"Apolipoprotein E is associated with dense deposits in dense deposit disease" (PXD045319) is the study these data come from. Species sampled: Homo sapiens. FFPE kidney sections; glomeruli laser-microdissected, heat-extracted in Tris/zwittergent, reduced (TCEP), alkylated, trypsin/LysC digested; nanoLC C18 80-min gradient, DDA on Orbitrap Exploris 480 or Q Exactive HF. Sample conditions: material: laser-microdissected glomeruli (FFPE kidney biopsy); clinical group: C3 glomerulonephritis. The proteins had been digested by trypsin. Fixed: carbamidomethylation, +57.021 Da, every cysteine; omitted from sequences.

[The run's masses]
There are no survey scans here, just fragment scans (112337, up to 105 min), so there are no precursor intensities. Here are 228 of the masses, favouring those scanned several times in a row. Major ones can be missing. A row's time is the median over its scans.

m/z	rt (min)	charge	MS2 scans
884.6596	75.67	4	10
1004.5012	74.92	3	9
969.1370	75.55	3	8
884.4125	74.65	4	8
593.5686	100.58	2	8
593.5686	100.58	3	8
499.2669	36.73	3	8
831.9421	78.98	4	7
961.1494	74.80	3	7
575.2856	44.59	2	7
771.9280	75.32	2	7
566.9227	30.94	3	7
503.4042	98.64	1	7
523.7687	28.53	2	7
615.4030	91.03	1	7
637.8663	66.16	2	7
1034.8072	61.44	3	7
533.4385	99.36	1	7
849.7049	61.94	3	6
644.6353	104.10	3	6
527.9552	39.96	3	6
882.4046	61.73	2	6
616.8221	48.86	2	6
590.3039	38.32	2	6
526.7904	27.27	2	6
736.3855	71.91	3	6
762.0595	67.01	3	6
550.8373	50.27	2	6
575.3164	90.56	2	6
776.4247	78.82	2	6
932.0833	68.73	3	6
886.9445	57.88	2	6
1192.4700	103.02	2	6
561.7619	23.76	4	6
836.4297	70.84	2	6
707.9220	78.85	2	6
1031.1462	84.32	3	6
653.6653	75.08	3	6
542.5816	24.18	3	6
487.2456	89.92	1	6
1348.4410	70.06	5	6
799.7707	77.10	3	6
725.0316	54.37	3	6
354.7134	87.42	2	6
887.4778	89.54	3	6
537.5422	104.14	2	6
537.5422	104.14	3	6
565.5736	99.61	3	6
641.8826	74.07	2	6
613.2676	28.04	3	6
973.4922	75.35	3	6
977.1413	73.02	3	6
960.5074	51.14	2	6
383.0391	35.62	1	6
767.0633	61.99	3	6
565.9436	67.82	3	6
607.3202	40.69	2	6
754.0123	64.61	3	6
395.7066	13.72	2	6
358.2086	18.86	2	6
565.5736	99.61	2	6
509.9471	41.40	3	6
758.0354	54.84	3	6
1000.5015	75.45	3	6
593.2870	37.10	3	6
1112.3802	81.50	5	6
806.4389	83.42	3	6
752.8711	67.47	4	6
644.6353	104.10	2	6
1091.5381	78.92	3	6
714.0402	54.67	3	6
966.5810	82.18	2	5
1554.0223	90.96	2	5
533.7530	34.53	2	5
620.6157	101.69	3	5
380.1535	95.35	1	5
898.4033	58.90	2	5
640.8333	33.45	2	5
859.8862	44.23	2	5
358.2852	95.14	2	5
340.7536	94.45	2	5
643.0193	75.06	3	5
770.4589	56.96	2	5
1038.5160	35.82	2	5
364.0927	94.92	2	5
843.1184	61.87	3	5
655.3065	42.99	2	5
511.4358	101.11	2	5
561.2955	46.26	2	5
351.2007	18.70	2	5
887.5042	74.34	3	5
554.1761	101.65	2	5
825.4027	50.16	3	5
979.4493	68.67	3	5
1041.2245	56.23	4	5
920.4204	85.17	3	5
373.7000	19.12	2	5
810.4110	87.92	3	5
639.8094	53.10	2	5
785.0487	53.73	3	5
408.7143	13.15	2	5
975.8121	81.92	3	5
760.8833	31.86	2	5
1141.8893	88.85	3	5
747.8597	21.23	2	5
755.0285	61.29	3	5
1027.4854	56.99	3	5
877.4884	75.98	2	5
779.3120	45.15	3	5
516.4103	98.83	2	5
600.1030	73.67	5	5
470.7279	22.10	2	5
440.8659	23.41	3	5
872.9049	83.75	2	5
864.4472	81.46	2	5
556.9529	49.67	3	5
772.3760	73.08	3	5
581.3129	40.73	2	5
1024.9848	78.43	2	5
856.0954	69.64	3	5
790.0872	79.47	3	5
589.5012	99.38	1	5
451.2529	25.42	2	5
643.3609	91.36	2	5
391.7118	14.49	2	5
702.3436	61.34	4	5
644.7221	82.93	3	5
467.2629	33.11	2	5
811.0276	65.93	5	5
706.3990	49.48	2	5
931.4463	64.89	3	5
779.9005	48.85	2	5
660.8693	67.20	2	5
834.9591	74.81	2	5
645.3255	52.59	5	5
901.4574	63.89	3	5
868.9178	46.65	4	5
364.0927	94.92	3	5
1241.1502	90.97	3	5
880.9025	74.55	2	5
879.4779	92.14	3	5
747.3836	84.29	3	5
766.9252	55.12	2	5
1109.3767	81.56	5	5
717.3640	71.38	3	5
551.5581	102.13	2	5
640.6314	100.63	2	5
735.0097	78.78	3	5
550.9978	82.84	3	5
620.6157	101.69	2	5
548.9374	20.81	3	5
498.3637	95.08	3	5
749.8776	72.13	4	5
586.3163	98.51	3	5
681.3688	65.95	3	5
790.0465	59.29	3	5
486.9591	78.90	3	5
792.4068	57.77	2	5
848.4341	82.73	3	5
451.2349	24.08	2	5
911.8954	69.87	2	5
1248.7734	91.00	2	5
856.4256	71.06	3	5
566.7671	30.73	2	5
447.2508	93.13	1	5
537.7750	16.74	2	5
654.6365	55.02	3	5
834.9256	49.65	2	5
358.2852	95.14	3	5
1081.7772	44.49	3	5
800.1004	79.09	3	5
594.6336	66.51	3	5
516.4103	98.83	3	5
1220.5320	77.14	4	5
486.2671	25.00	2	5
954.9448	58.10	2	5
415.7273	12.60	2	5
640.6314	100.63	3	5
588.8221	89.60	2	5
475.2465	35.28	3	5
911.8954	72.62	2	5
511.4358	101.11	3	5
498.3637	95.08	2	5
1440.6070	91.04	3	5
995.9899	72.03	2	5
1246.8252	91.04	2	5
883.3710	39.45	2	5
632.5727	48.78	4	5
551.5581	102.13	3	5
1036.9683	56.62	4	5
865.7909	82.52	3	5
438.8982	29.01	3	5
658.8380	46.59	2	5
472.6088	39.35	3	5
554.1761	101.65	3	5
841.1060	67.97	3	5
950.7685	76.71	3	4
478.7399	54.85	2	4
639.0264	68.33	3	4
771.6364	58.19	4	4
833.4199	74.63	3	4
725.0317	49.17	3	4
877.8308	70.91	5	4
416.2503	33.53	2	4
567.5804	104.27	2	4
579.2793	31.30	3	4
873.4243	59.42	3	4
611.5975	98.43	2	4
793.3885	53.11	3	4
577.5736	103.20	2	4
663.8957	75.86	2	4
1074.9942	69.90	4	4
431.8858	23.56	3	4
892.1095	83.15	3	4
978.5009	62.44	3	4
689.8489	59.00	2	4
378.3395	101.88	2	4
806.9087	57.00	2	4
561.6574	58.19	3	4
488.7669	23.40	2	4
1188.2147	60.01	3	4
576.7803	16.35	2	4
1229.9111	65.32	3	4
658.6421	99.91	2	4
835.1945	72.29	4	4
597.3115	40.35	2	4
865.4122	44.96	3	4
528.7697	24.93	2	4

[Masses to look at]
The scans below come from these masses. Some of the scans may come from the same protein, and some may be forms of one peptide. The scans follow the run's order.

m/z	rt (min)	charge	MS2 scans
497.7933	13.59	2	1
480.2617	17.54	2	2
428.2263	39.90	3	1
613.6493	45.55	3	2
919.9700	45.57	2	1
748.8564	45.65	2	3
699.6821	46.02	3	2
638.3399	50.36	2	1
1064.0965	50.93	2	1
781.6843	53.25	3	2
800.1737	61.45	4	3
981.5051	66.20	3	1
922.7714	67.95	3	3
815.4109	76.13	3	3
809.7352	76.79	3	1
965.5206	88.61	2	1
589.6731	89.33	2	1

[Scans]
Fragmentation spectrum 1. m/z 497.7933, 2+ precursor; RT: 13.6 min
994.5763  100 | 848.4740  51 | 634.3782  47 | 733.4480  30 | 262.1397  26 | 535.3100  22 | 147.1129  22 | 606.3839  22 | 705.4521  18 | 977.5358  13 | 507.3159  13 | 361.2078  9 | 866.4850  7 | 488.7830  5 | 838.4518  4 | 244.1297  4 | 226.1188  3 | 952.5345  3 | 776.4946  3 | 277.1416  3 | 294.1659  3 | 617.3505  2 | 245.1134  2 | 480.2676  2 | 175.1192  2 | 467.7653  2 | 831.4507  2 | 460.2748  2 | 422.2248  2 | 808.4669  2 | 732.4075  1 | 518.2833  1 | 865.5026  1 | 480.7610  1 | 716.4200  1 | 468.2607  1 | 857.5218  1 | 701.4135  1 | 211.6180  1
Possible identities:
#1 HRQIVVDK (99%)
Labelled peaks: 147.1129 -> y1, 244.1297 -> y2-H2O, 245.1134 -> y2-NH3, 262.1397 -> y2, 277.1416 -> b2-NH3, 294.1659 -> b2, 361.2078 -> y3, 422.2248 -> b3, 460.2748 -> y4, 488.7830 -> prec-H2O^2, 507.3159 -> a4, 518.2833 -> b4-NH3, 535.3100 -> b4, 606.3839 -> a5, 617.3505 -> b5-NH3, 634.3782 -> b5, 701.4135 -> y6, 705.4521 -> a6, 716.4200 -> b6-NH3, 733.4480 -> b6, 831.4507 -> b7-NH3, 848.4740 -> b7, 857.5218 -> y7, 994.5763 -> prec

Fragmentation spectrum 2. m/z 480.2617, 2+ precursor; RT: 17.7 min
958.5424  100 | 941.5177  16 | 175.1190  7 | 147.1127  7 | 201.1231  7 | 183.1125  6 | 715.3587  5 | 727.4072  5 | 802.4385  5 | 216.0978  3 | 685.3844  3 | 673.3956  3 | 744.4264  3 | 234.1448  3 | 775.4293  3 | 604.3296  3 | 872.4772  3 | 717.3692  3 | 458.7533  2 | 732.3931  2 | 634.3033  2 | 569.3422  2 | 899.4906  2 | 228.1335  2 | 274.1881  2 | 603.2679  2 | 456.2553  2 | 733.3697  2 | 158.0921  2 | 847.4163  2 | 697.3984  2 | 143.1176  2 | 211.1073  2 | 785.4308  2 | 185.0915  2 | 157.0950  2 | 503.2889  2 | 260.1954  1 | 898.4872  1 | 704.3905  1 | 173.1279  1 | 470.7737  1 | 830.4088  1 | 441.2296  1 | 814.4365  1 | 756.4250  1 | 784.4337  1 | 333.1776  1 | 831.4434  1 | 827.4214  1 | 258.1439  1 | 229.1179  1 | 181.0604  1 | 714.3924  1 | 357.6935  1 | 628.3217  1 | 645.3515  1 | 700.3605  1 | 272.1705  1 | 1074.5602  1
Possible identities:
#1 SQVQAIGEK (90%)
Labelled peaks: 147.1127 -> y1, 216.0978 -> b2, 258.1439 -> y2-H2O, 333.1776 -> y3, 628.3217 -> y6-NH3, 645.3515 -> y6, 727.4072 -> y7-NH3, 744.4264 -> y7, 872.4772 -> y8

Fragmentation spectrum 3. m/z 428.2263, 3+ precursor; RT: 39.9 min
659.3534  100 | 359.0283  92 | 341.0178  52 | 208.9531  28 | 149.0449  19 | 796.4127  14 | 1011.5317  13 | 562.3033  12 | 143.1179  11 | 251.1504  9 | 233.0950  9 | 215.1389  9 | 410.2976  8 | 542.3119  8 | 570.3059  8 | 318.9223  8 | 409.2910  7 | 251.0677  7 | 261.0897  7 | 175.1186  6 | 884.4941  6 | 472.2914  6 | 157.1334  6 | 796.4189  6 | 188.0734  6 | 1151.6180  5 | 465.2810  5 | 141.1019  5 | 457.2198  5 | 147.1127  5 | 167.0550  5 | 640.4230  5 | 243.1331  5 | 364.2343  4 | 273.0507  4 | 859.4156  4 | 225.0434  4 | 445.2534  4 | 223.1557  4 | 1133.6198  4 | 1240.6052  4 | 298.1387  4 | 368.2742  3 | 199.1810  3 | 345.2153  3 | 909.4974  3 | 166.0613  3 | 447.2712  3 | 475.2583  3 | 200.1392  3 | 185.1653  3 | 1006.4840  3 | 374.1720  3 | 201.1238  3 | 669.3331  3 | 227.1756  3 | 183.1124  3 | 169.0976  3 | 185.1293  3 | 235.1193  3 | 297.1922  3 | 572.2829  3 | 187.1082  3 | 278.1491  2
Possible identities:
#1 MEILHPGK[Methyl]CLA (85%)
#2 anything else (15%)
Labelled peaks: 185.1293 -> y2-H2O, 233.0950 -> a2, 261.0897 -> b2, 297.1922 -> int(PGK[Methyl]), 364.2343 -> int(ILH), 374.1720 -> b3, 457.2198 -> int(PGK[Methyl]C), 562.3033 -> y5, 570.3059 -> int(PGK[Methyl]CL), 659.3534 -> y6, 796.4127 -> y7, 909.4974 -> y8, 1133.6198 -> y10-H2O, 1151.6180 -> y10

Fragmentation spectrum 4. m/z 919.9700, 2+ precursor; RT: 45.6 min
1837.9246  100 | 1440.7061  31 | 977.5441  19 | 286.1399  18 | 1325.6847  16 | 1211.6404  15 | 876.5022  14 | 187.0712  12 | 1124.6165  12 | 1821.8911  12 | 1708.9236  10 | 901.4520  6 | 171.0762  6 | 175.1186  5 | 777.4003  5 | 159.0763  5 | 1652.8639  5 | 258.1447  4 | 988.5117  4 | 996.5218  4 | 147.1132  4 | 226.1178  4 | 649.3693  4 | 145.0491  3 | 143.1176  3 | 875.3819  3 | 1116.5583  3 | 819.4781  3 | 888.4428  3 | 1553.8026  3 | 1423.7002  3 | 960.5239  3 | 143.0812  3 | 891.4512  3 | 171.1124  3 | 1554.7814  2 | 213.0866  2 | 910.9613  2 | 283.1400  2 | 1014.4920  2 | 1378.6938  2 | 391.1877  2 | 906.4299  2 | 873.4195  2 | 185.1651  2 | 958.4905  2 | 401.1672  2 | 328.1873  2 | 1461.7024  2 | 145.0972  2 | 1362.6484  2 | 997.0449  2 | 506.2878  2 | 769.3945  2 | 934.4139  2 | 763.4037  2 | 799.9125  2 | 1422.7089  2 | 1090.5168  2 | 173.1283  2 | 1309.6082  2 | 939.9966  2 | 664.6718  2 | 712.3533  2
Possible identities:
#1 GEVLDNSFTGGICK[Methyl]TVK (80%)
#2 GEVLDNSFTGGICKTVK[Methyl] (5%)
#3 anything else (15%)
Labelled peaks under the best match: 143.1176 -> int(GI-CO), 147.1132 -> y1, 159.0763 -> a2, 171.1124 -> int(GI), 187.0712 -> b2, 258.1447 -> a3, 286.1399 -> b3, 328.1873 -> int(VLD), 649.3693 -> y5, 712.3533 -> y13-NH3^2, 777.4003 -> y14^2, 819.4781 -> y7, 876.5022 -> y8, 891.4512 -> y16^2, 910.9613 -> prec-H2O^2, 960.5239 -> y9-NH3, 977.5441 -> y9, 1124.6165 -> y10, 1211.6404 -> y11, 1325.6847 -> y12, 1422.7089 -> y13-H2O, 1423.7002 -> y13-NH3, 1440.7061 -> y13, 1553.8026 -> y14, 1652.8639 -> y15

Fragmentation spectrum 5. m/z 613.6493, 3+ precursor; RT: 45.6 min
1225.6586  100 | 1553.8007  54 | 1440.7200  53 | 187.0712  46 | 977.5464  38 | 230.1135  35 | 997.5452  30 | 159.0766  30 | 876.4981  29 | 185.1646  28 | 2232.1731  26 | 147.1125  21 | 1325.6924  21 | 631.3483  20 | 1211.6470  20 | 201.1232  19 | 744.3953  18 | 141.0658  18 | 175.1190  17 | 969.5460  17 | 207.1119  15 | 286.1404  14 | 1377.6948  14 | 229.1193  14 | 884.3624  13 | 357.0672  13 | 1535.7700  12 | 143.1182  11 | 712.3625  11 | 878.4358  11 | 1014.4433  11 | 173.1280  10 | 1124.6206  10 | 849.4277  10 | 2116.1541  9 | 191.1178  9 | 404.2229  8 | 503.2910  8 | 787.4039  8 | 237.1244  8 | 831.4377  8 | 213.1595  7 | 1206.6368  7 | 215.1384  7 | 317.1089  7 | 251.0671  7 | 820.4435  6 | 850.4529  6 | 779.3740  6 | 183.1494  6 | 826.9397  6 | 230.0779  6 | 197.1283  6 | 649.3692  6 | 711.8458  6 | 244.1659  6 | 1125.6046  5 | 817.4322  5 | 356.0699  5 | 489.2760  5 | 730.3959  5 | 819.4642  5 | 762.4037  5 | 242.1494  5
Possible identities:
#1 GEVLDNSFTGGICK[Methyl]TVK (85%)
#2 anything else (15%)
Labelled peaks: 147.1125 -> y1, 159.0766 -> a2, 187.0712 -> b2, 286.1404 -> b3, 317.1089 -> int(DNS), 489.2760 -> y9^2, 649.3692 -> y5, 826.9397 -> y15^2, 876.4981 -> y8, 977.5464 -> y9, 1124.6206 -> y10, 1211.6470 -> y11, 1325.6924 -> y12, 1440.7200 -> y13, 1553.8007 -> y14

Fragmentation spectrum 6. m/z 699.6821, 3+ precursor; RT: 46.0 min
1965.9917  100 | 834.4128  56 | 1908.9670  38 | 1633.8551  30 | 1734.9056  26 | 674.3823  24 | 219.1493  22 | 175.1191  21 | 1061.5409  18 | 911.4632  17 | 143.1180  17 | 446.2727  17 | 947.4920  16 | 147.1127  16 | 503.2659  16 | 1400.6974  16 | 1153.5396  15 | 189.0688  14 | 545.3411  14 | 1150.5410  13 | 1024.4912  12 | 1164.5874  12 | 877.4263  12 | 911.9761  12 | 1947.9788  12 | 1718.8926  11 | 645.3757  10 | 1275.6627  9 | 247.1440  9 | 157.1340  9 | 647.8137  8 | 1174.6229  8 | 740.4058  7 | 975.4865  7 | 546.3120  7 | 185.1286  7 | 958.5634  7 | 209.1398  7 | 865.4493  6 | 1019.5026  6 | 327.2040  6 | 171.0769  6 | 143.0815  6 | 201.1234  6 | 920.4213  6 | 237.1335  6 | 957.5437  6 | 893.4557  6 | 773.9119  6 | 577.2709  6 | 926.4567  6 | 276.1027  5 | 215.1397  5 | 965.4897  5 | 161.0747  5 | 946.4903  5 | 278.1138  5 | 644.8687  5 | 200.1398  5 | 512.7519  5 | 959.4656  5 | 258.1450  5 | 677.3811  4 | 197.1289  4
Possible identities:
#1 MGSSTSEK[Methyl]TLNICEVGTIR (80%)
#2 MGSSTSE[Methyl]KTLNICEVGTIR (10%)
Labelled peaks under the best match: 161.0747 -> a2, 175.1191 -> y1, 189.0688 -> b2, 197.1289 -> int(TL-H2O), 215.1397 -> int(TL), 258.1450 -> int(VGT), 276.1027 -> b3, 446.2727 -> y4, 545.3411 -> y5, 674.3823 -> y6, 773.9119 -> y13^2, 834.4128 -> y7, 911.4632 -> y16^2, 947.4920 -> y8, 1061.5409 -> y9, 1150.5410 -> b11, 1174.6229 -> y10, 1275.6627 -> y11, 1633.8551 -> y14, 1734.9056 -> y15, 1908.9670 -> y17, 1947.9788 -> y18-H2O, 1965.9917 -> y18

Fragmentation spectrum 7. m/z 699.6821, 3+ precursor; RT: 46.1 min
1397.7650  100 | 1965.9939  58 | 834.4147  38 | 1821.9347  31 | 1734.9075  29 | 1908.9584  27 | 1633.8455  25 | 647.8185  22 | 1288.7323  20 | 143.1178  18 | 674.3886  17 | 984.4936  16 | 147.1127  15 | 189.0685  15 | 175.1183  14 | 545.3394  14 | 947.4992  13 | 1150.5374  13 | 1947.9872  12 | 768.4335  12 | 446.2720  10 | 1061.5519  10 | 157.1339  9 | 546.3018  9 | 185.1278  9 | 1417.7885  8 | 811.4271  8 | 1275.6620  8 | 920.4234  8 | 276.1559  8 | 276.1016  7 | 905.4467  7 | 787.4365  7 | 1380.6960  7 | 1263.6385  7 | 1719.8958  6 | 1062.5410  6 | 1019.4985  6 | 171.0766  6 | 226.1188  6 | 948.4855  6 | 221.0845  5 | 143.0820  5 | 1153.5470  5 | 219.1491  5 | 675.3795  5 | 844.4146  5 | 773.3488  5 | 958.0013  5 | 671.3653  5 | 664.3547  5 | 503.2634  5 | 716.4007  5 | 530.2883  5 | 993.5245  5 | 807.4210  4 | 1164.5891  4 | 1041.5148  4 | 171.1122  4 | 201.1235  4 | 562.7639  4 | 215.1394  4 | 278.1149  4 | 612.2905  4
Possible identities:
#1 MGSSTSEK[Methyl]TLNICEVGTIR (85%)
#2 anything else (15%)
Labelled peaks: 175.1183 -> y1, 189.0685 -> b2, 215.1394 -> int(TL), 276.1016 -> b3, 446.2720 -> y4, 545.3394 -> y5, 674.3886 -> y6, 834.4147 -> y7, 947.4992 -> y8, 1061.5519 -> y9, 1150.5374 -> b11, 1263.6385 -> b12, 1275.6620 -> y11, 1417.7885 -> y12, 1633.8455 -> y14, 1734.9075 -> y15, 1821.9347 -> y16, 1908.9584 -> y17, 1947.9872 -> y18-H2O, 1965.9939 -> y18

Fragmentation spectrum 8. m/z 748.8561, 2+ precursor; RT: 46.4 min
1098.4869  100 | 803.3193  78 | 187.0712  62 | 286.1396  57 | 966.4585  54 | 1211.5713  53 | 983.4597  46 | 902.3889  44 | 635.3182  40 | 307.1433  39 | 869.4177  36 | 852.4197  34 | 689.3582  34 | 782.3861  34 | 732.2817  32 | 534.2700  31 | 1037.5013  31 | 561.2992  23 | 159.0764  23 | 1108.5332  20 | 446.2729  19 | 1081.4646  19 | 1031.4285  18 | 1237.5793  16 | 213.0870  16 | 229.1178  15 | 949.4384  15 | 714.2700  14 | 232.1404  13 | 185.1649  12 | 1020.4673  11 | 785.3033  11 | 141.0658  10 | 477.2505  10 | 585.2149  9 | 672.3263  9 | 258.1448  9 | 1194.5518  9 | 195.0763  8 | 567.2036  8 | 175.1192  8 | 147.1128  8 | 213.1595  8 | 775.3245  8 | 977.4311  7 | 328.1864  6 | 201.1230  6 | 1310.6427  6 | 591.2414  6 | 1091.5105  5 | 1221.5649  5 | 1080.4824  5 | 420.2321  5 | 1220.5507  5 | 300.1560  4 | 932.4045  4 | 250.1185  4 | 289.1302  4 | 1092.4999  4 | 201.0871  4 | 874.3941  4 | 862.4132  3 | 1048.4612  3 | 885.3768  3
Against scan 5, the neutral mass is about 342.23 Da lighter. Shared peaks include scan 5's b2, b3 and y1. Moved by the same mass: scan 5's y5 to 307.1433 (y2 here), y8 to 534.2700 (y5 here), y9 to 635.3182 (y6 here), y10 to 782.3861 (y7 here), y11 to 869.4177 (y8 here).
Possible identities:
#1 GEVLDNSFTGGICK (99%)
Labelled peaks: 147.1128 -> y1, 159.0764 -> a2, 185.1649 -> int(VL-CO), 187.0712 -> b2, 201.1230 -> int(EV-CO), 213.1595 -> int(VL), 229.1178 -> int(EV), 258.1448 -> a3, 286.1396 -> b3, 289.1302 -> y2-H2O, 307.1433 -> y2, 328.1864 -> int(VLD), 420.2321 -> y3, 477.2505 -> y4, 534.2700 -> y5, 635.3182 -> y6, 782.3861 -> y7, 869.4177 -> y8, 983.4597 -> y9, 1020.4673 -> b10, 1080.4824 -> y10-H2O, 1081.4646 -> y10-NH3, 1098.4869 -> y10, 1194.5518 -> y11-NH3, 1211.5713 -> y11, 1310.6427 -> y12

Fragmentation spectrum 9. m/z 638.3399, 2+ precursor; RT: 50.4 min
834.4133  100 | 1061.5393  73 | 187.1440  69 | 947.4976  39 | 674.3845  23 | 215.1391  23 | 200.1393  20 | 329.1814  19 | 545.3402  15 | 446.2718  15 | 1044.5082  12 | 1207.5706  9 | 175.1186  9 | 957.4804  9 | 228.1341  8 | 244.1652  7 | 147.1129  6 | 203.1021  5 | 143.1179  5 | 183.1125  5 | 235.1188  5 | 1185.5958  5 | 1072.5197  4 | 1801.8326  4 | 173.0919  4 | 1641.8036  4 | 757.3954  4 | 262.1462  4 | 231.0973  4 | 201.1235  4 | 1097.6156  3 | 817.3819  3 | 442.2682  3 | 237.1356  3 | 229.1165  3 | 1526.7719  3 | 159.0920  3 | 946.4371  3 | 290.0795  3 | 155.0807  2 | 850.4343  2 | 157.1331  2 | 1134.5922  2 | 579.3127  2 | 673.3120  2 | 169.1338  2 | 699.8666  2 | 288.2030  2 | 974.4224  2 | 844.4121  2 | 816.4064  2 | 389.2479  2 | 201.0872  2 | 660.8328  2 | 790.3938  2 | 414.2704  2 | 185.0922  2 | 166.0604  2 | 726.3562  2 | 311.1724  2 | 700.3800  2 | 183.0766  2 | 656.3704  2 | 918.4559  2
Compared with scan 7, the neutral mass is about 821.36 Da lighter. The peaks in common include scan 7's y1, y4, y5, y6, y7, y8 and y9. Moved by the same mass: that scan's b11 to 329.1814 (b3 here), b12 to 442.2682 (b4 here).
Possible identities:
#1 TLNICEVGTIR (99%)
Labelled peaks: 175.1186 -> y1, 187.1440 -> a2, 200.1393 -> int(LN-CO), 201.1235 -> int(EV-CO), 215.1391 -> b2, 228.1341 -> int(LN), 229.1165 -> int(EV), 288.2030 -> y2, 290.0795 -> int(CE), 311.1724 -> b3-H2O, 329.1814 -> b3, 389.2479 -> y3, 414.2704 -> a4, 442.2682 -> b4, 446.2718 -> y4, 545.3402 -> y5, 656.3704 -> y6-H2O, 674.3845 -> y6, 816.4064 -> y7-H2O, 817.3819 -> y7-NH3, 834.4133 -> y7, 947.4976 -> y8, 1044.5082 -> y9-NH3, 1061.5393 -> y9

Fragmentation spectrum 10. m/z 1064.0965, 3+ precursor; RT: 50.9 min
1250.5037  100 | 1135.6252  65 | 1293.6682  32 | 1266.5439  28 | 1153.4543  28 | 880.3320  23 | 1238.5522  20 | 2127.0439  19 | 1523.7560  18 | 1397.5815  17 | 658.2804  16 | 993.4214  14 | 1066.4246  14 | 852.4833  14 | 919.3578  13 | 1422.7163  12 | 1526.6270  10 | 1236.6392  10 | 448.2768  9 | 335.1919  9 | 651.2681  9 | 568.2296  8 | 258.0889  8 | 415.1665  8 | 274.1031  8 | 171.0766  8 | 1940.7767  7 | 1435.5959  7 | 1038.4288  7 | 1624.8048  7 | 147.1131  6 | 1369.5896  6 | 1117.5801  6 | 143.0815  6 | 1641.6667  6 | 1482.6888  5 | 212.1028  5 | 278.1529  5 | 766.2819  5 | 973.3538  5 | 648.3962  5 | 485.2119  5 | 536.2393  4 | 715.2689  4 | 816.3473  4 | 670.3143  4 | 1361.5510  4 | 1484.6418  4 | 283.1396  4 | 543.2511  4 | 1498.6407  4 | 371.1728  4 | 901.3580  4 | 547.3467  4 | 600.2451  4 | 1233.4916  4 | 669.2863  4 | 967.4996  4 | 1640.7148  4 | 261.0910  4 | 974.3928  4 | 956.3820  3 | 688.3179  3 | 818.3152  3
Possible identities:
#1 RQEEDCTFSIMENN[Deamidated]GQPCINDDEEMK (55%)
#2 RQEEDCTFSIMEN[Deamidated]NGQPCINDDEEMK (40%)
Labelled peaks under the best match: 147.1131 -> y1, 258.0889 -> int(PC), 261.0910 -> int(ME), 278.1529 -> y2, 283.1396 -> int(GQP), 371.1728 -> int(PCI), 536.2393 -> y4, 543.2511 -> b4, 568.2296 -> b9-H2O^2, 600.2451 -> int(PCIND), 651.2681 -> y5, 658.2804 -> b5, 715.2689 -> int(PCINDD), 818.3152 -> b6, 880.3320 -> y7, 919.3578 -> b7, 993.4214 -> y8, 1038.4288 -> a8, 1066.4246 -> b8, 1153.4543 -> b9, 1238.5522 -> a10, 1250.5037 -> y10, 1266.5439 -> b10, 1369.5896 -> a11, 1397.5815 -> b11, 1435.5959 -> y12, 1498.6407 -> a12, 1526.6270 -> b12, 1940.7767 -> b16

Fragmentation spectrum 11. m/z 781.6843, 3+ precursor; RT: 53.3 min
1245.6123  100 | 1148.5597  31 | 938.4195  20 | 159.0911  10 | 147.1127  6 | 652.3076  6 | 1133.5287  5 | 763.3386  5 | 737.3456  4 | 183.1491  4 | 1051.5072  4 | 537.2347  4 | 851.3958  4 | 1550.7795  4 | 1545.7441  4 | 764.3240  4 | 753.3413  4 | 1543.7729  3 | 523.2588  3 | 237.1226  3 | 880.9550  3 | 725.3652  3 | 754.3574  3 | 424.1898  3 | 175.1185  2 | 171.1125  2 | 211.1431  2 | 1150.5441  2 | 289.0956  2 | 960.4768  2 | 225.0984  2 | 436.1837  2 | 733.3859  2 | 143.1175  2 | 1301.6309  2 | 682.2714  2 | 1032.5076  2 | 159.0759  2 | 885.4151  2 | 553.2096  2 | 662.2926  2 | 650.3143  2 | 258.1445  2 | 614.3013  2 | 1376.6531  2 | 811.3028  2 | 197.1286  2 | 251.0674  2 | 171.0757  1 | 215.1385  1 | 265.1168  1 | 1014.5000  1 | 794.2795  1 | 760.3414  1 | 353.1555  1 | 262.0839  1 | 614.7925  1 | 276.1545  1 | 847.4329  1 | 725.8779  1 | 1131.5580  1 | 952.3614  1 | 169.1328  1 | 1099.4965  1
Possible identities:
#1 YTCQGNSWTPPISNSLTCEK (99%)
Labelled peaks: 147.1127 -> y1, 159.0911 -> W immonium, 183.1491 -> int(PI-CO), 197.1286 -> int(LT-H2O), 211.1431 -> int(PI), 215.1385 -> int(LT), 237.1226 -> a2, 258.1445 -> y2-H2O, 262.0839 -> int(TC), 265.1168 -> b2, 276.1545 -> y2, 289.0956 -> int(CQ), 436.1837 -> y3, 537.2347 -> y4, 553.2096 -> b4, 614.3013 -> y11-H2O^2, 614.7925 -> y11-NH3^2, 650.3143 -> y5, 737.3456 -> y6, 794.2795 -> b7-NH3, 811.3028 -> b7, 851.3958 -> y7, 938.4195 -> y8, 1051.5072 -> y9, 1148.5597 -> y10, 1245.6123 -> y11

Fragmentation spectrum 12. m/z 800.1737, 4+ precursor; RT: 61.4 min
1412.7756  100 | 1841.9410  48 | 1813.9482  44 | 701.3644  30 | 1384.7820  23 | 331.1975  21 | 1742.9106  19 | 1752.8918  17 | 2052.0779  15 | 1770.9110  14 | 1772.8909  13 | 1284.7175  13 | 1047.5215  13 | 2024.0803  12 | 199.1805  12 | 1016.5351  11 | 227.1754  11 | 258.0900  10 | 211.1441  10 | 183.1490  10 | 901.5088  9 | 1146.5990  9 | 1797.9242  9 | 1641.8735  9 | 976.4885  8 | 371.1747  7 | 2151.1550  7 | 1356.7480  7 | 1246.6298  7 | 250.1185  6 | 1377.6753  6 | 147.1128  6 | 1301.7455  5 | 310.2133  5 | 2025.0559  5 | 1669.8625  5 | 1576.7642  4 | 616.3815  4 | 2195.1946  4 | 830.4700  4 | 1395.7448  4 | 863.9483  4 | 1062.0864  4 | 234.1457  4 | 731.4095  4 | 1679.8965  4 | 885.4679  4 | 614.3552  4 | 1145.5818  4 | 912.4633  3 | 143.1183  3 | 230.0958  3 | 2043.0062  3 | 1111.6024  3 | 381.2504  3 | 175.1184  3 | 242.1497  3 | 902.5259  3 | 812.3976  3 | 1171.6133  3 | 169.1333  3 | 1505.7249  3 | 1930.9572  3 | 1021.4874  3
Possible identities:
#1 VRSVLRPSQFGGQPCTAPLVAFQPCIPSK (99%)
Labelled peaks: 147.1128 -> y1, 183.1490 -> int(PL-CO), 211.1441 -> int(PL), 230.0958 -> int(PC-CO), 234.1457 -> y2, 258.0900 -> int(PC), 310.2133 -> int(PLV), 331.1975 -> y3, 371.1747 -> int(PCI), 381.2504 -> int(APLV), 614.3552 -> b11^2, 701.3644 -> y6, 812.3976 -> y7-NH3, 912.4633 -> b17-H2O^2, 976.4885 -> y8, 1047.5215 -> y9, 1111.6024 -> b21^2, 1146.5990 -> y10, 1284.7175 -> b12, 1356.7480 -> y12, 1384.7820 -> a13, 1395.7448 -> b13-NH3, 1412.7756 -> b13, 1641.8735 -> a15, 1669.8625 -> b15, 1742.9106 -> a16, 1752.8918 -> b16-H2O, 1770.9110 -> b16, 1813.9482 -> a17, 1841.9410 -> b17, 2024.0803 -> a19, 2052.0779 -> b19, 2151.1550 -> b20

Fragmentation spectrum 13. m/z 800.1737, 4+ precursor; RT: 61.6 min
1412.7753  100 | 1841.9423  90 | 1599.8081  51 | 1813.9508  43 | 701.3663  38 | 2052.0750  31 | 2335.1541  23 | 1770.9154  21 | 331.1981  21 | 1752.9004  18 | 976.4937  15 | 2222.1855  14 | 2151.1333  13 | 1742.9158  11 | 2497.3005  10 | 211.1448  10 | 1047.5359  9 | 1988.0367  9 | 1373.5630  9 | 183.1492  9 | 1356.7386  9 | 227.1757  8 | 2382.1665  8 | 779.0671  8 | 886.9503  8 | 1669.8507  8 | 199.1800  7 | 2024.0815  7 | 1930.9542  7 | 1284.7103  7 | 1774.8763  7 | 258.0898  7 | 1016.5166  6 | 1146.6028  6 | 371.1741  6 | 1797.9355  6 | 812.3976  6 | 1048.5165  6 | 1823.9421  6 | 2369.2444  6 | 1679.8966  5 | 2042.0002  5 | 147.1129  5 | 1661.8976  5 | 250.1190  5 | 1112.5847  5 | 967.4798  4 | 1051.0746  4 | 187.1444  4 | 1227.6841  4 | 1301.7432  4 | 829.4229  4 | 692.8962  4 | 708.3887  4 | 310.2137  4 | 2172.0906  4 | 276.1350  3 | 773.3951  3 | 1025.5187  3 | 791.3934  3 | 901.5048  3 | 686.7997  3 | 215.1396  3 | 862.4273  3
Same precursor as scan 12 and at about the same time. The peaks in common include scan 12's b20, y1, y3, y6, y8, y9, y10 and y12.
Possible identities:
#1 VRSVLRPSQFGGQPCTAPLVAFQPCIPSK (90%)
Labelled peaks: 147.1129 -> y1, 183.1492 -> int(PL-CO), 211.1448 -> int(PL), 258.0898 -> int(PC), 276.1350 -> int(QF), 310.2137 -> int(PLV), 331.1981 -> y3, 371.1741 -> int(PCI), 701.3663 -> y6, 812.3976 -> y7-NH3, 829.4229 -> y7, 976.4937 -> y8, 1047.5359 -> y9, 1146.6028 -> y10, 1227.6841 -> b11, 1284.7103 -> b12, 1356.7386 -> y12, 1412.7753 -> b13, 1669.8507 -> b15, 1742.9158 -> a16, 1752.9004 -> b16-H2O, 1770.9154 -> b16, 1813.9508 -> a17, 1823.9421 -> b17-H2O, 1841.9423 -> b17, 2024.0815 -> a19, 2052.0750 -> b19, 2151.1333 -> b20, 2222.1855 -> b21, 2369.2444 -> b22, 2497.3005 -> b23

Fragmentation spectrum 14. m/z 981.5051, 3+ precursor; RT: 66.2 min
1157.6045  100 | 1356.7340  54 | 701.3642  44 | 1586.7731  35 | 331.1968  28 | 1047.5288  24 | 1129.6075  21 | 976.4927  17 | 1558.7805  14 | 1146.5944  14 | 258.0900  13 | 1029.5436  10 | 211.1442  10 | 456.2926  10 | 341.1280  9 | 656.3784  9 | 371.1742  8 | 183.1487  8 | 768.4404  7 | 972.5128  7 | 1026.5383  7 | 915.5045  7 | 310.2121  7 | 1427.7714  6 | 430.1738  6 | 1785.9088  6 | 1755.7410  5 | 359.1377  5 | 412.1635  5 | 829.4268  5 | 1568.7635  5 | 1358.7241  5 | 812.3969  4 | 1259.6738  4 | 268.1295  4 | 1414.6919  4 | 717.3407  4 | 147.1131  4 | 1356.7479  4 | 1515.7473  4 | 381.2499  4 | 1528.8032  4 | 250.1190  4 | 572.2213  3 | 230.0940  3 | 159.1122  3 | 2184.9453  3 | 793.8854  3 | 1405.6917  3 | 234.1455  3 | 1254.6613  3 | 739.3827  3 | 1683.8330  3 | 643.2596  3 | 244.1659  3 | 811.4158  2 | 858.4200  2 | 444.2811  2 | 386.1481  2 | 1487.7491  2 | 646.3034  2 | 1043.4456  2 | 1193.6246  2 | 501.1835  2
Compared with scan 12, this peptide measures about 255.17 Da lighter. The peaks in common include scan 12's y1, y2, y3, y6, y8, y9, y10 and y12. Shifted by that mass: that scan's b12 to 1029.5436 (b10 here), b13 to 1157.6045 (b11 here), b15 to 1414.6919 (b13 here), b16 to 1515.7473 (b14 here), b17 to 1586.7731 (b15 here).
Possible identities:
#1 SVLRPSQFGGQPCTAPLVAFQPCIPSK (99%)
Labelled peaks: 147.1131 -> y1, 159.1122 -> a2, 183.1487 -> int(PL-CO), 211.1442 -> int(PL), 230.0940 -> int(PC-CO), 234.1455 -> y2, 258.0900 -> int(PC), 310.2121 -> int(PLV), 331.1968 -> y3, 341.1280 -> int(PCT-H2O), 359.1377 -> int(PCT), 371.1742 -> int(PCI), 381.2499 -> int(APLV), 386.1481 -> int(QPC), 430.1738 -> int(PCTA), 444.2811 -> y4, 456.2926 -> b4, 656.3784 -> int(PLVAFQ), 701.3642 -> y6, 768.4404 -> b7, 793.8854 -> b15^2, 811.4158 -> y7-H2O, 812.3969 -> y7-NH3, 829.4268 -> y7, 915.5045 -> b8, 972.5128 -> b9, 976.4927 -> y8, 1029.5436 -> b10, 1047.5288 -> y9, 1129.6075 -> a11, 1146.5944 -> y10, 1157.6045 -> b11, 1254.6613 -> b12, 1259.6738 -> y11, 1356.7340 -> y12, 1414.6919 -> b13, 1427.7714 -> y13, 1487.7491 -> a14, 1515.7473 -> b14, 1528.8032 -> y14, 1558.7805 -> a15, 1568.7635 -> b15-H2O, 1586.7731 -> b15, 1683.8330 -> b16, 1785.9088 -> y16

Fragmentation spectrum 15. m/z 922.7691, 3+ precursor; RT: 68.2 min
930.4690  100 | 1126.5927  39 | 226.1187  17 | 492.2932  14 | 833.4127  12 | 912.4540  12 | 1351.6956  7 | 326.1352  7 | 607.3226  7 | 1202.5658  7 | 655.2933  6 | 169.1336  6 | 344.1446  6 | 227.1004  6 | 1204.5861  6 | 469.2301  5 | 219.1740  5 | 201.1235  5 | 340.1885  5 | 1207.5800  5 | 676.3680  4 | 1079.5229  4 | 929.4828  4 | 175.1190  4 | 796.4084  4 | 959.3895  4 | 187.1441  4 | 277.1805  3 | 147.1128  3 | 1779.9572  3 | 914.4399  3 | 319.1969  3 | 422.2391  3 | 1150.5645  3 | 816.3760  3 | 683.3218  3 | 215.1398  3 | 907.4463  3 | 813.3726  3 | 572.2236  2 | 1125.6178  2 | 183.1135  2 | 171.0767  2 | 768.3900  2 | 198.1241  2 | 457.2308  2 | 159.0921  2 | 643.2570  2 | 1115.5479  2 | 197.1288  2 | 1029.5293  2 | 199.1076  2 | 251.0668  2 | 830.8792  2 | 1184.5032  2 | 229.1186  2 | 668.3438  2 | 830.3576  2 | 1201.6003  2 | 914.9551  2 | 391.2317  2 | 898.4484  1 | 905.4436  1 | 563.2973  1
Possible identities:
#1 EVDLPEIEADSGCPQPVPPEN[Deamidated]GFIR (99%)
Labelled peaks: 169.1336 -> int(PV-CO), 175.1190 -> y1, 197.1288 -> int(PV), 198.1241 -> int(PQ-CO), 199.1076 -> int(PE-CO), 201.1235 -> a2, 226.1187 -> int(PQ), 227.1004 -> int(PE), 229.1186 -> b2, 326.1352 -> b3-H2O, 340.1885 -> int(LPE), 344.1446 -> b3, 391.2317 -> int(PVPP), 422.2391 -> int(PQPV), 457.2308 -> b4, 469.2301 -> int(PEIE), 492.2932 -> y4, 607.3226 -> y5, 655.2933 -> int(PEIEAD), 683.3218 -> b6, 796.4084 -> b7, 816.3760 -> y7-NH3, 833.4127 -> y7, 907.4463 -> b8-H2O, 912.4540 -> y8-H2O, 930.4690 -> y8, 1029.5293 -> y9, 1126.5927 -> y10, 1351.6956 -> y12

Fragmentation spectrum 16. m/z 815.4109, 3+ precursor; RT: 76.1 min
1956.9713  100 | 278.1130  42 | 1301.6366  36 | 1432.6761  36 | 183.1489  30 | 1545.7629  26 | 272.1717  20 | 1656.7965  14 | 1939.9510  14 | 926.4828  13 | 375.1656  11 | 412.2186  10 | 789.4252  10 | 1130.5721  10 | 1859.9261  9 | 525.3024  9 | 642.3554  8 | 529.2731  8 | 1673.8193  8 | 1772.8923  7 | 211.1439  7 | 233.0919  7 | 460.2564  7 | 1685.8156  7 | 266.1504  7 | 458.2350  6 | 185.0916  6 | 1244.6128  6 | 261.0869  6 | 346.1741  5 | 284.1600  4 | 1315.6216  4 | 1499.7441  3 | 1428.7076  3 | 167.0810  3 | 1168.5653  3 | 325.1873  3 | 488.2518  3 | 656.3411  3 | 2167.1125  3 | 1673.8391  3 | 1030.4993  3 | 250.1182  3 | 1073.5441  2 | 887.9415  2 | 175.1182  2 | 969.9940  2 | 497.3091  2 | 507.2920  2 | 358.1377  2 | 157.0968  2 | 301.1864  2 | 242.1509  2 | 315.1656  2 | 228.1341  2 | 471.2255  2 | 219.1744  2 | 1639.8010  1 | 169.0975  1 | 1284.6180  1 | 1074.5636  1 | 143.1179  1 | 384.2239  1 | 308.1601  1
Possible identities:
#1 YNPIPSVQLMGNGFHFLAGEPR (99%)
Labelled peaks: 157.0968 -> int(PS-CO), 167.0810 -> int(PS-H2O), 175.1182 -> y1, 183.1489 -> int(PI-CO), 185.0916 -> int(PS), 211.1439 -> int(PI), 228.1341 -> int(VQ), 242.1509 -> int(QL), 250.1182 -> a2, 261.0869 -> b2-NH3, 266.1504 -> int(PSV-H2O), 272.1717 -> y2, 278.1130 -> b2, 284.1600 -> int(PSV), 315.1656 -> int(SVQ), 325.1873 -> int(NPI), 358.1377 -> b3-NH3, 375.1656 -> b3, 412.2186 -> int(PSVQ), 458.2350 -> y4, 460.2564 -> a4, 471.2255 -> b4-NH3, 488.2518 -> b4, 525.3024 -> int(PSVQL), 529.2731 -> y5, 642.3554 -> y6, 656.3411 -> int(PSVQLM), 789.4252 -> y7, 926.4828 -> y8, 1073.5441 -> y9, 1130.5721 -> y10, 1244.6128 -> y11, 1284.6180 -> y12-NH3, 1301.6366 -> y12, 1432.6761 -> y13, 1545.7629 -> y14, 1656.7965 -> y15-NH3, 1673.8193 -> y15, 1772.8923 -> y16, 1859.9261 -> y17, 1939.9510 -> y18-NH3, 1956.9713 -> y18, 2167.1125 -> y20

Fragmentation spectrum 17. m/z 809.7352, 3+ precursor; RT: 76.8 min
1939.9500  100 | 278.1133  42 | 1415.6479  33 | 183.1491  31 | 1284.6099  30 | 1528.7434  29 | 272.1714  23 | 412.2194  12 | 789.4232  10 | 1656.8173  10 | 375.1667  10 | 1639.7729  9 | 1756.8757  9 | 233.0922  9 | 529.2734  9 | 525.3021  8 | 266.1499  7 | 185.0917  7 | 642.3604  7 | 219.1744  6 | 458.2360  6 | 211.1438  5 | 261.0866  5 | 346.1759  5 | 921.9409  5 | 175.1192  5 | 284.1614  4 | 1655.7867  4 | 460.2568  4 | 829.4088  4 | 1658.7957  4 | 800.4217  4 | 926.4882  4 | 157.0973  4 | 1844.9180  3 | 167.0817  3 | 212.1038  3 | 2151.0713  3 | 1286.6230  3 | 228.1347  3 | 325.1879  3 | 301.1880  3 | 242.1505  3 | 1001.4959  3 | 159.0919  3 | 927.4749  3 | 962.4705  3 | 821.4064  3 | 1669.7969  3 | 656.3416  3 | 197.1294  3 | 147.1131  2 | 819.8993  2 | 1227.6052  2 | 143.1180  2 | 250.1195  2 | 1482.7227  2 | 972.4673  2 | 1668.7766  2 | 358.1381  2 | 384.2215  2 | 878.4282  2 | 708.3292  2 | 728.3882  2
Relative to scan 16, this peptide measures about 17.03 Da lighter. Shared peaks include scan 16's b3, y1, y2, y4, y5, y6, y7 and y8. Shifted by that mass: scan 16's y11 to 1227.6052, y12 to 1284.6099, y13 to 1415.6479, y14 to 1528.7434, y15 to 1656.8173.
Possible identities:
#1 YNPIPSVQLMGN[Ammonia-loss]GFHFLAGEPR (70%)
#2 anything else (30%)
Labelled peaks: 157.0973 -> int(PS-CO), 167.0817 -> int(PS-H2O), 175.1192 -> y1, 183.1491 -> int(PI-CO), 185.0917 -> int(PS), 211.1438 -> int(PI), 212.1038 -> int(NP), 228.1347 -> int(VQ), 242.1505 -> int(QL), 250.1195 -> a2, 261.0866 -> b2-NH3, 266.1499 -> int(PSV-H2O), 272.1714 -> y2, 278.1133 -> b2, 284.1614 -> int(PSV), 325.1879 -> int(NPI), 358.1381 -> b3-NH3, 375.1667 -> b3, 412.2194 -> int(PSVQ), 458.2360 -> y4, 525.3021 -> int(PSVQL), 529.2734 -> y5, 642.3604 -> y6, 656.3416 -> int(PSVQLM), 708.3292 -> y13^2, 789.4232 -> y7, 819.8993 -> b15^2, 878.4282 -> y16^2, 921.9409 -> y17^2, 926.4882 -> y8, 1227.6052 -> y11, 1284.6099 -> y12, 1415.6479 -> y13, 1528.7434 -> y14, 1639.7729 -> y15-NH3, 1656.8173 -> y15, 1939.9500 -> y18

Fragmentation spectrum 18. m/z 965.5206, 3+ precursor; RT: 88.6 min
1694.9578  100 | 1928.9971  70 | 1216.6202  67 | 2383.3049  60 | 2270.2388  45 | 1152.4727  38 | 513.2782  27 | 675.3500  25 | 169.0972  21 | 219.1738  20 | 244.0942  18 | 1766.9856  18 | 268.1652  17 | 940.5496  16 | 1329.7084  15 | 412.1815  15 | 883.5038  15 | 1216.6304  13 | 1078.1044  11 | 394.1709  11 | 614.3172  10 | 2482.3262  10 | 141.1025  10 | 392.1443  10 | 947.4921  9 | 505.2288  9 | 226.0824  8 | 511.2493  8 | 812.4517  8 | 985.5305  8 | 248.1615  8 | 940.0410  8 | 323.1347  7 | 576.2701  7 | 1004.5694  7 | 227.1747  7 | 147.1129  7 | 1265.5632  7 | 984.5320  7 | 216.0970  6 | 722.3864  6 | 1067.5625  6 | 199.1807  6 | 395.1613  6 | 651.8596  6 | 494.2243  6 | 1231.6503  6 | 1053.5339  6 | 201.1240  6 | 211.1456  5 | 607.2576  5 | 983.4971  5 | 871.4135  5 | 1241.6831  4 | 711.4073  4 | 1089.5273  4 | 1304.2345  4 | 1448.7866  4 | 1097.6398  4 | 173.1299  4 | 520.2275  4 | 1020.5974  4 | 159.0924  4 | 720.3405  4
Possible identities:
#1 ENPAVIDFELAPIVDLVRNIPCAVTK at M+1 (90%)
Labelled peaks: 141.1025 -> int(PA-CO), 147.1129 -> y1, 169.0972 -> int(PA), 201.1240 -> y4-NH3^2, 211.1456 -> int(PI), 216.0970 -> a2, 226.0824 -> b2-H2O, 244.0942 -> b2, 248.1615 -> y2, 268.1652 -> int(PAV), 323.1347 -> b3-H2O, 392.1443 -> int(DFE), 394.1709 -> b4-H2O, 395.1613 -> b4-NH3, 412.1815 -> b4, 494.2243 -> b5-NH3, 505.2288 -> int(IDFE), 511.2493 -> b5, 675.3500 -> y6, 883.5038 -> y16^2, 940.0410 -> y17^2, 940.5496 -> y17^2 13C, 1004.5694 -> y18^2, 1078.1044 -> y19^2, 1241.6831 -> y22^2, 1694.9578 -> y15, 2270.2388 -> y20, 2383.3049 -> y21, 2482.3262 -> y22

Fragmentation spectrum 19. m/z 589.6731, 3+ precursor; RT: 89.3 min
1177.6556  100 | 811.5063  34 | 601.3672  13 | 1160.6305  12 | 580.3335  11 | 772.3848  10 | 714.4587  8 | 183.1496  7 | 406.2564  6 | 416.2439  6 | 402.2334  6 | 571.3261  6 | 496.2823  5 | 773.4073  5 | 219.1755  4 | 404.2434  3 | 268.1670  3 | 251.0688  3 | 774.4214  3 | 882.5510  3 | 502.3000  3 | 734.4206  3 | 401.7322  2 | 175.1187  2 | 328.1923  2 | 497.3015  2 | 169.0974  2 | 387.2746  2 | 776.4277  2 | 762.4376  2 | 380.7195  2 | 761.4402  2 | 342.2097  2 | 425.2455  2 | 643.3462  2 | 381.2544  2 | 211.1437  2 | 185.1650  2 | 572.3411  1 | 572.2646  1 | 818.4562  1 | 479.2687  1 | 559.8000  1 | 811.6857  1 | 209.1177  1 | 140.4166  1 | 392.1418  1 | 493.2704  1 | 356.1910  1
Possible identities:
#1 PAVIDFELAPIVDLVR (99%)
Labelled peaks: 169.0974 -> b2, 175.1187 -> y1, 268.1670 -> b3, 381.2544 -> b4, 387.2746 -> y3, 406.2564 -> y7^2, 496.2823 -> b5, 502.3000 -> y4, 601.3672 -> y5, 643.3462 -> b6, 714.4587 -> y6, 772.3848 -> b7, 811.5063 -> y7, 882.5510 -> y8

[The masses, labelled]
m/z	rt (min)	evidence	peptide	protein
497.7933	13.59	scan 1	HRQIVVDK	C6
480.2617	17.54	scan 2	SQVQAIGEK	WASH6P (or a close relative)
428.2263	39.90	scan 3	MEILHPGK[Methyl]CLA	C6
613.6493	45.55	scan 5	GEVLDNSFTGGICK[Methyl]TVK	C6
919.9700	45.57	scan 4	GEVLDNSFTGGICK[Methyl]TVK (site uncertain)	C6
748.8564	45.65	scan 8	GEVLDNSFTGGICK	C6
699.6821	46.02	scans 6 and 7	MGSSTSEK[Methyl]TLNICEVGTIR	C6
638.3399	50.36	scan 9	TLNICEVGTIR	C6
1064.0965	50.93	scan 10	RQEEDCTFSIMENN[Deamidated]GQPCINDDEEMK (site uncertain)	C6
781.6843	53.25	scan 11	YTCQGNSWTPPISNSLTCEK	C6
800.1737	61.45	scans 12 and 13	VRSVLRPSQFGGQPCTAPLVAFQPCIPSK	C6
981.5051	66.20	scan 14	SVLRPSQFGGQPCTAPLVAFQPCIPSK	C6
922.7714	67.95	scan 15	EVDLPEIEADSGCPQPVPPEN[Deamidated]GFIR	C6
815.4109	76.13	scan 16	YNPIPSVQLMGNGFHFLAGEPR	C6
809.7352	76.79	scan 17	YNPIPSVQLMGN[Ammonia-loss]GFHFLAGEPR (uncertain)	C6, if the peptide is right
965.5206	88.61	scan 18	ENPAVIDFELAPIVDLVRNIPCAVTK at M+1	C6
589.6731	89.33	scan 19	PAVIDFELAPIVDLVR	C6

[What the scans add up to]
- Scans 1, 3, 4, 5, 6, 7, 8, 9, 10, 11, 12, 13, 14, 15, 16, 18 and 19: 14 peptides of Complement component C6 (C6, P13671). These scans cover residues 47-54, 103-131, 184-222, 478-503, 606-656, 744-763, 900-918 and 924-934 of its 934 residues. Scan 17 may belong here too.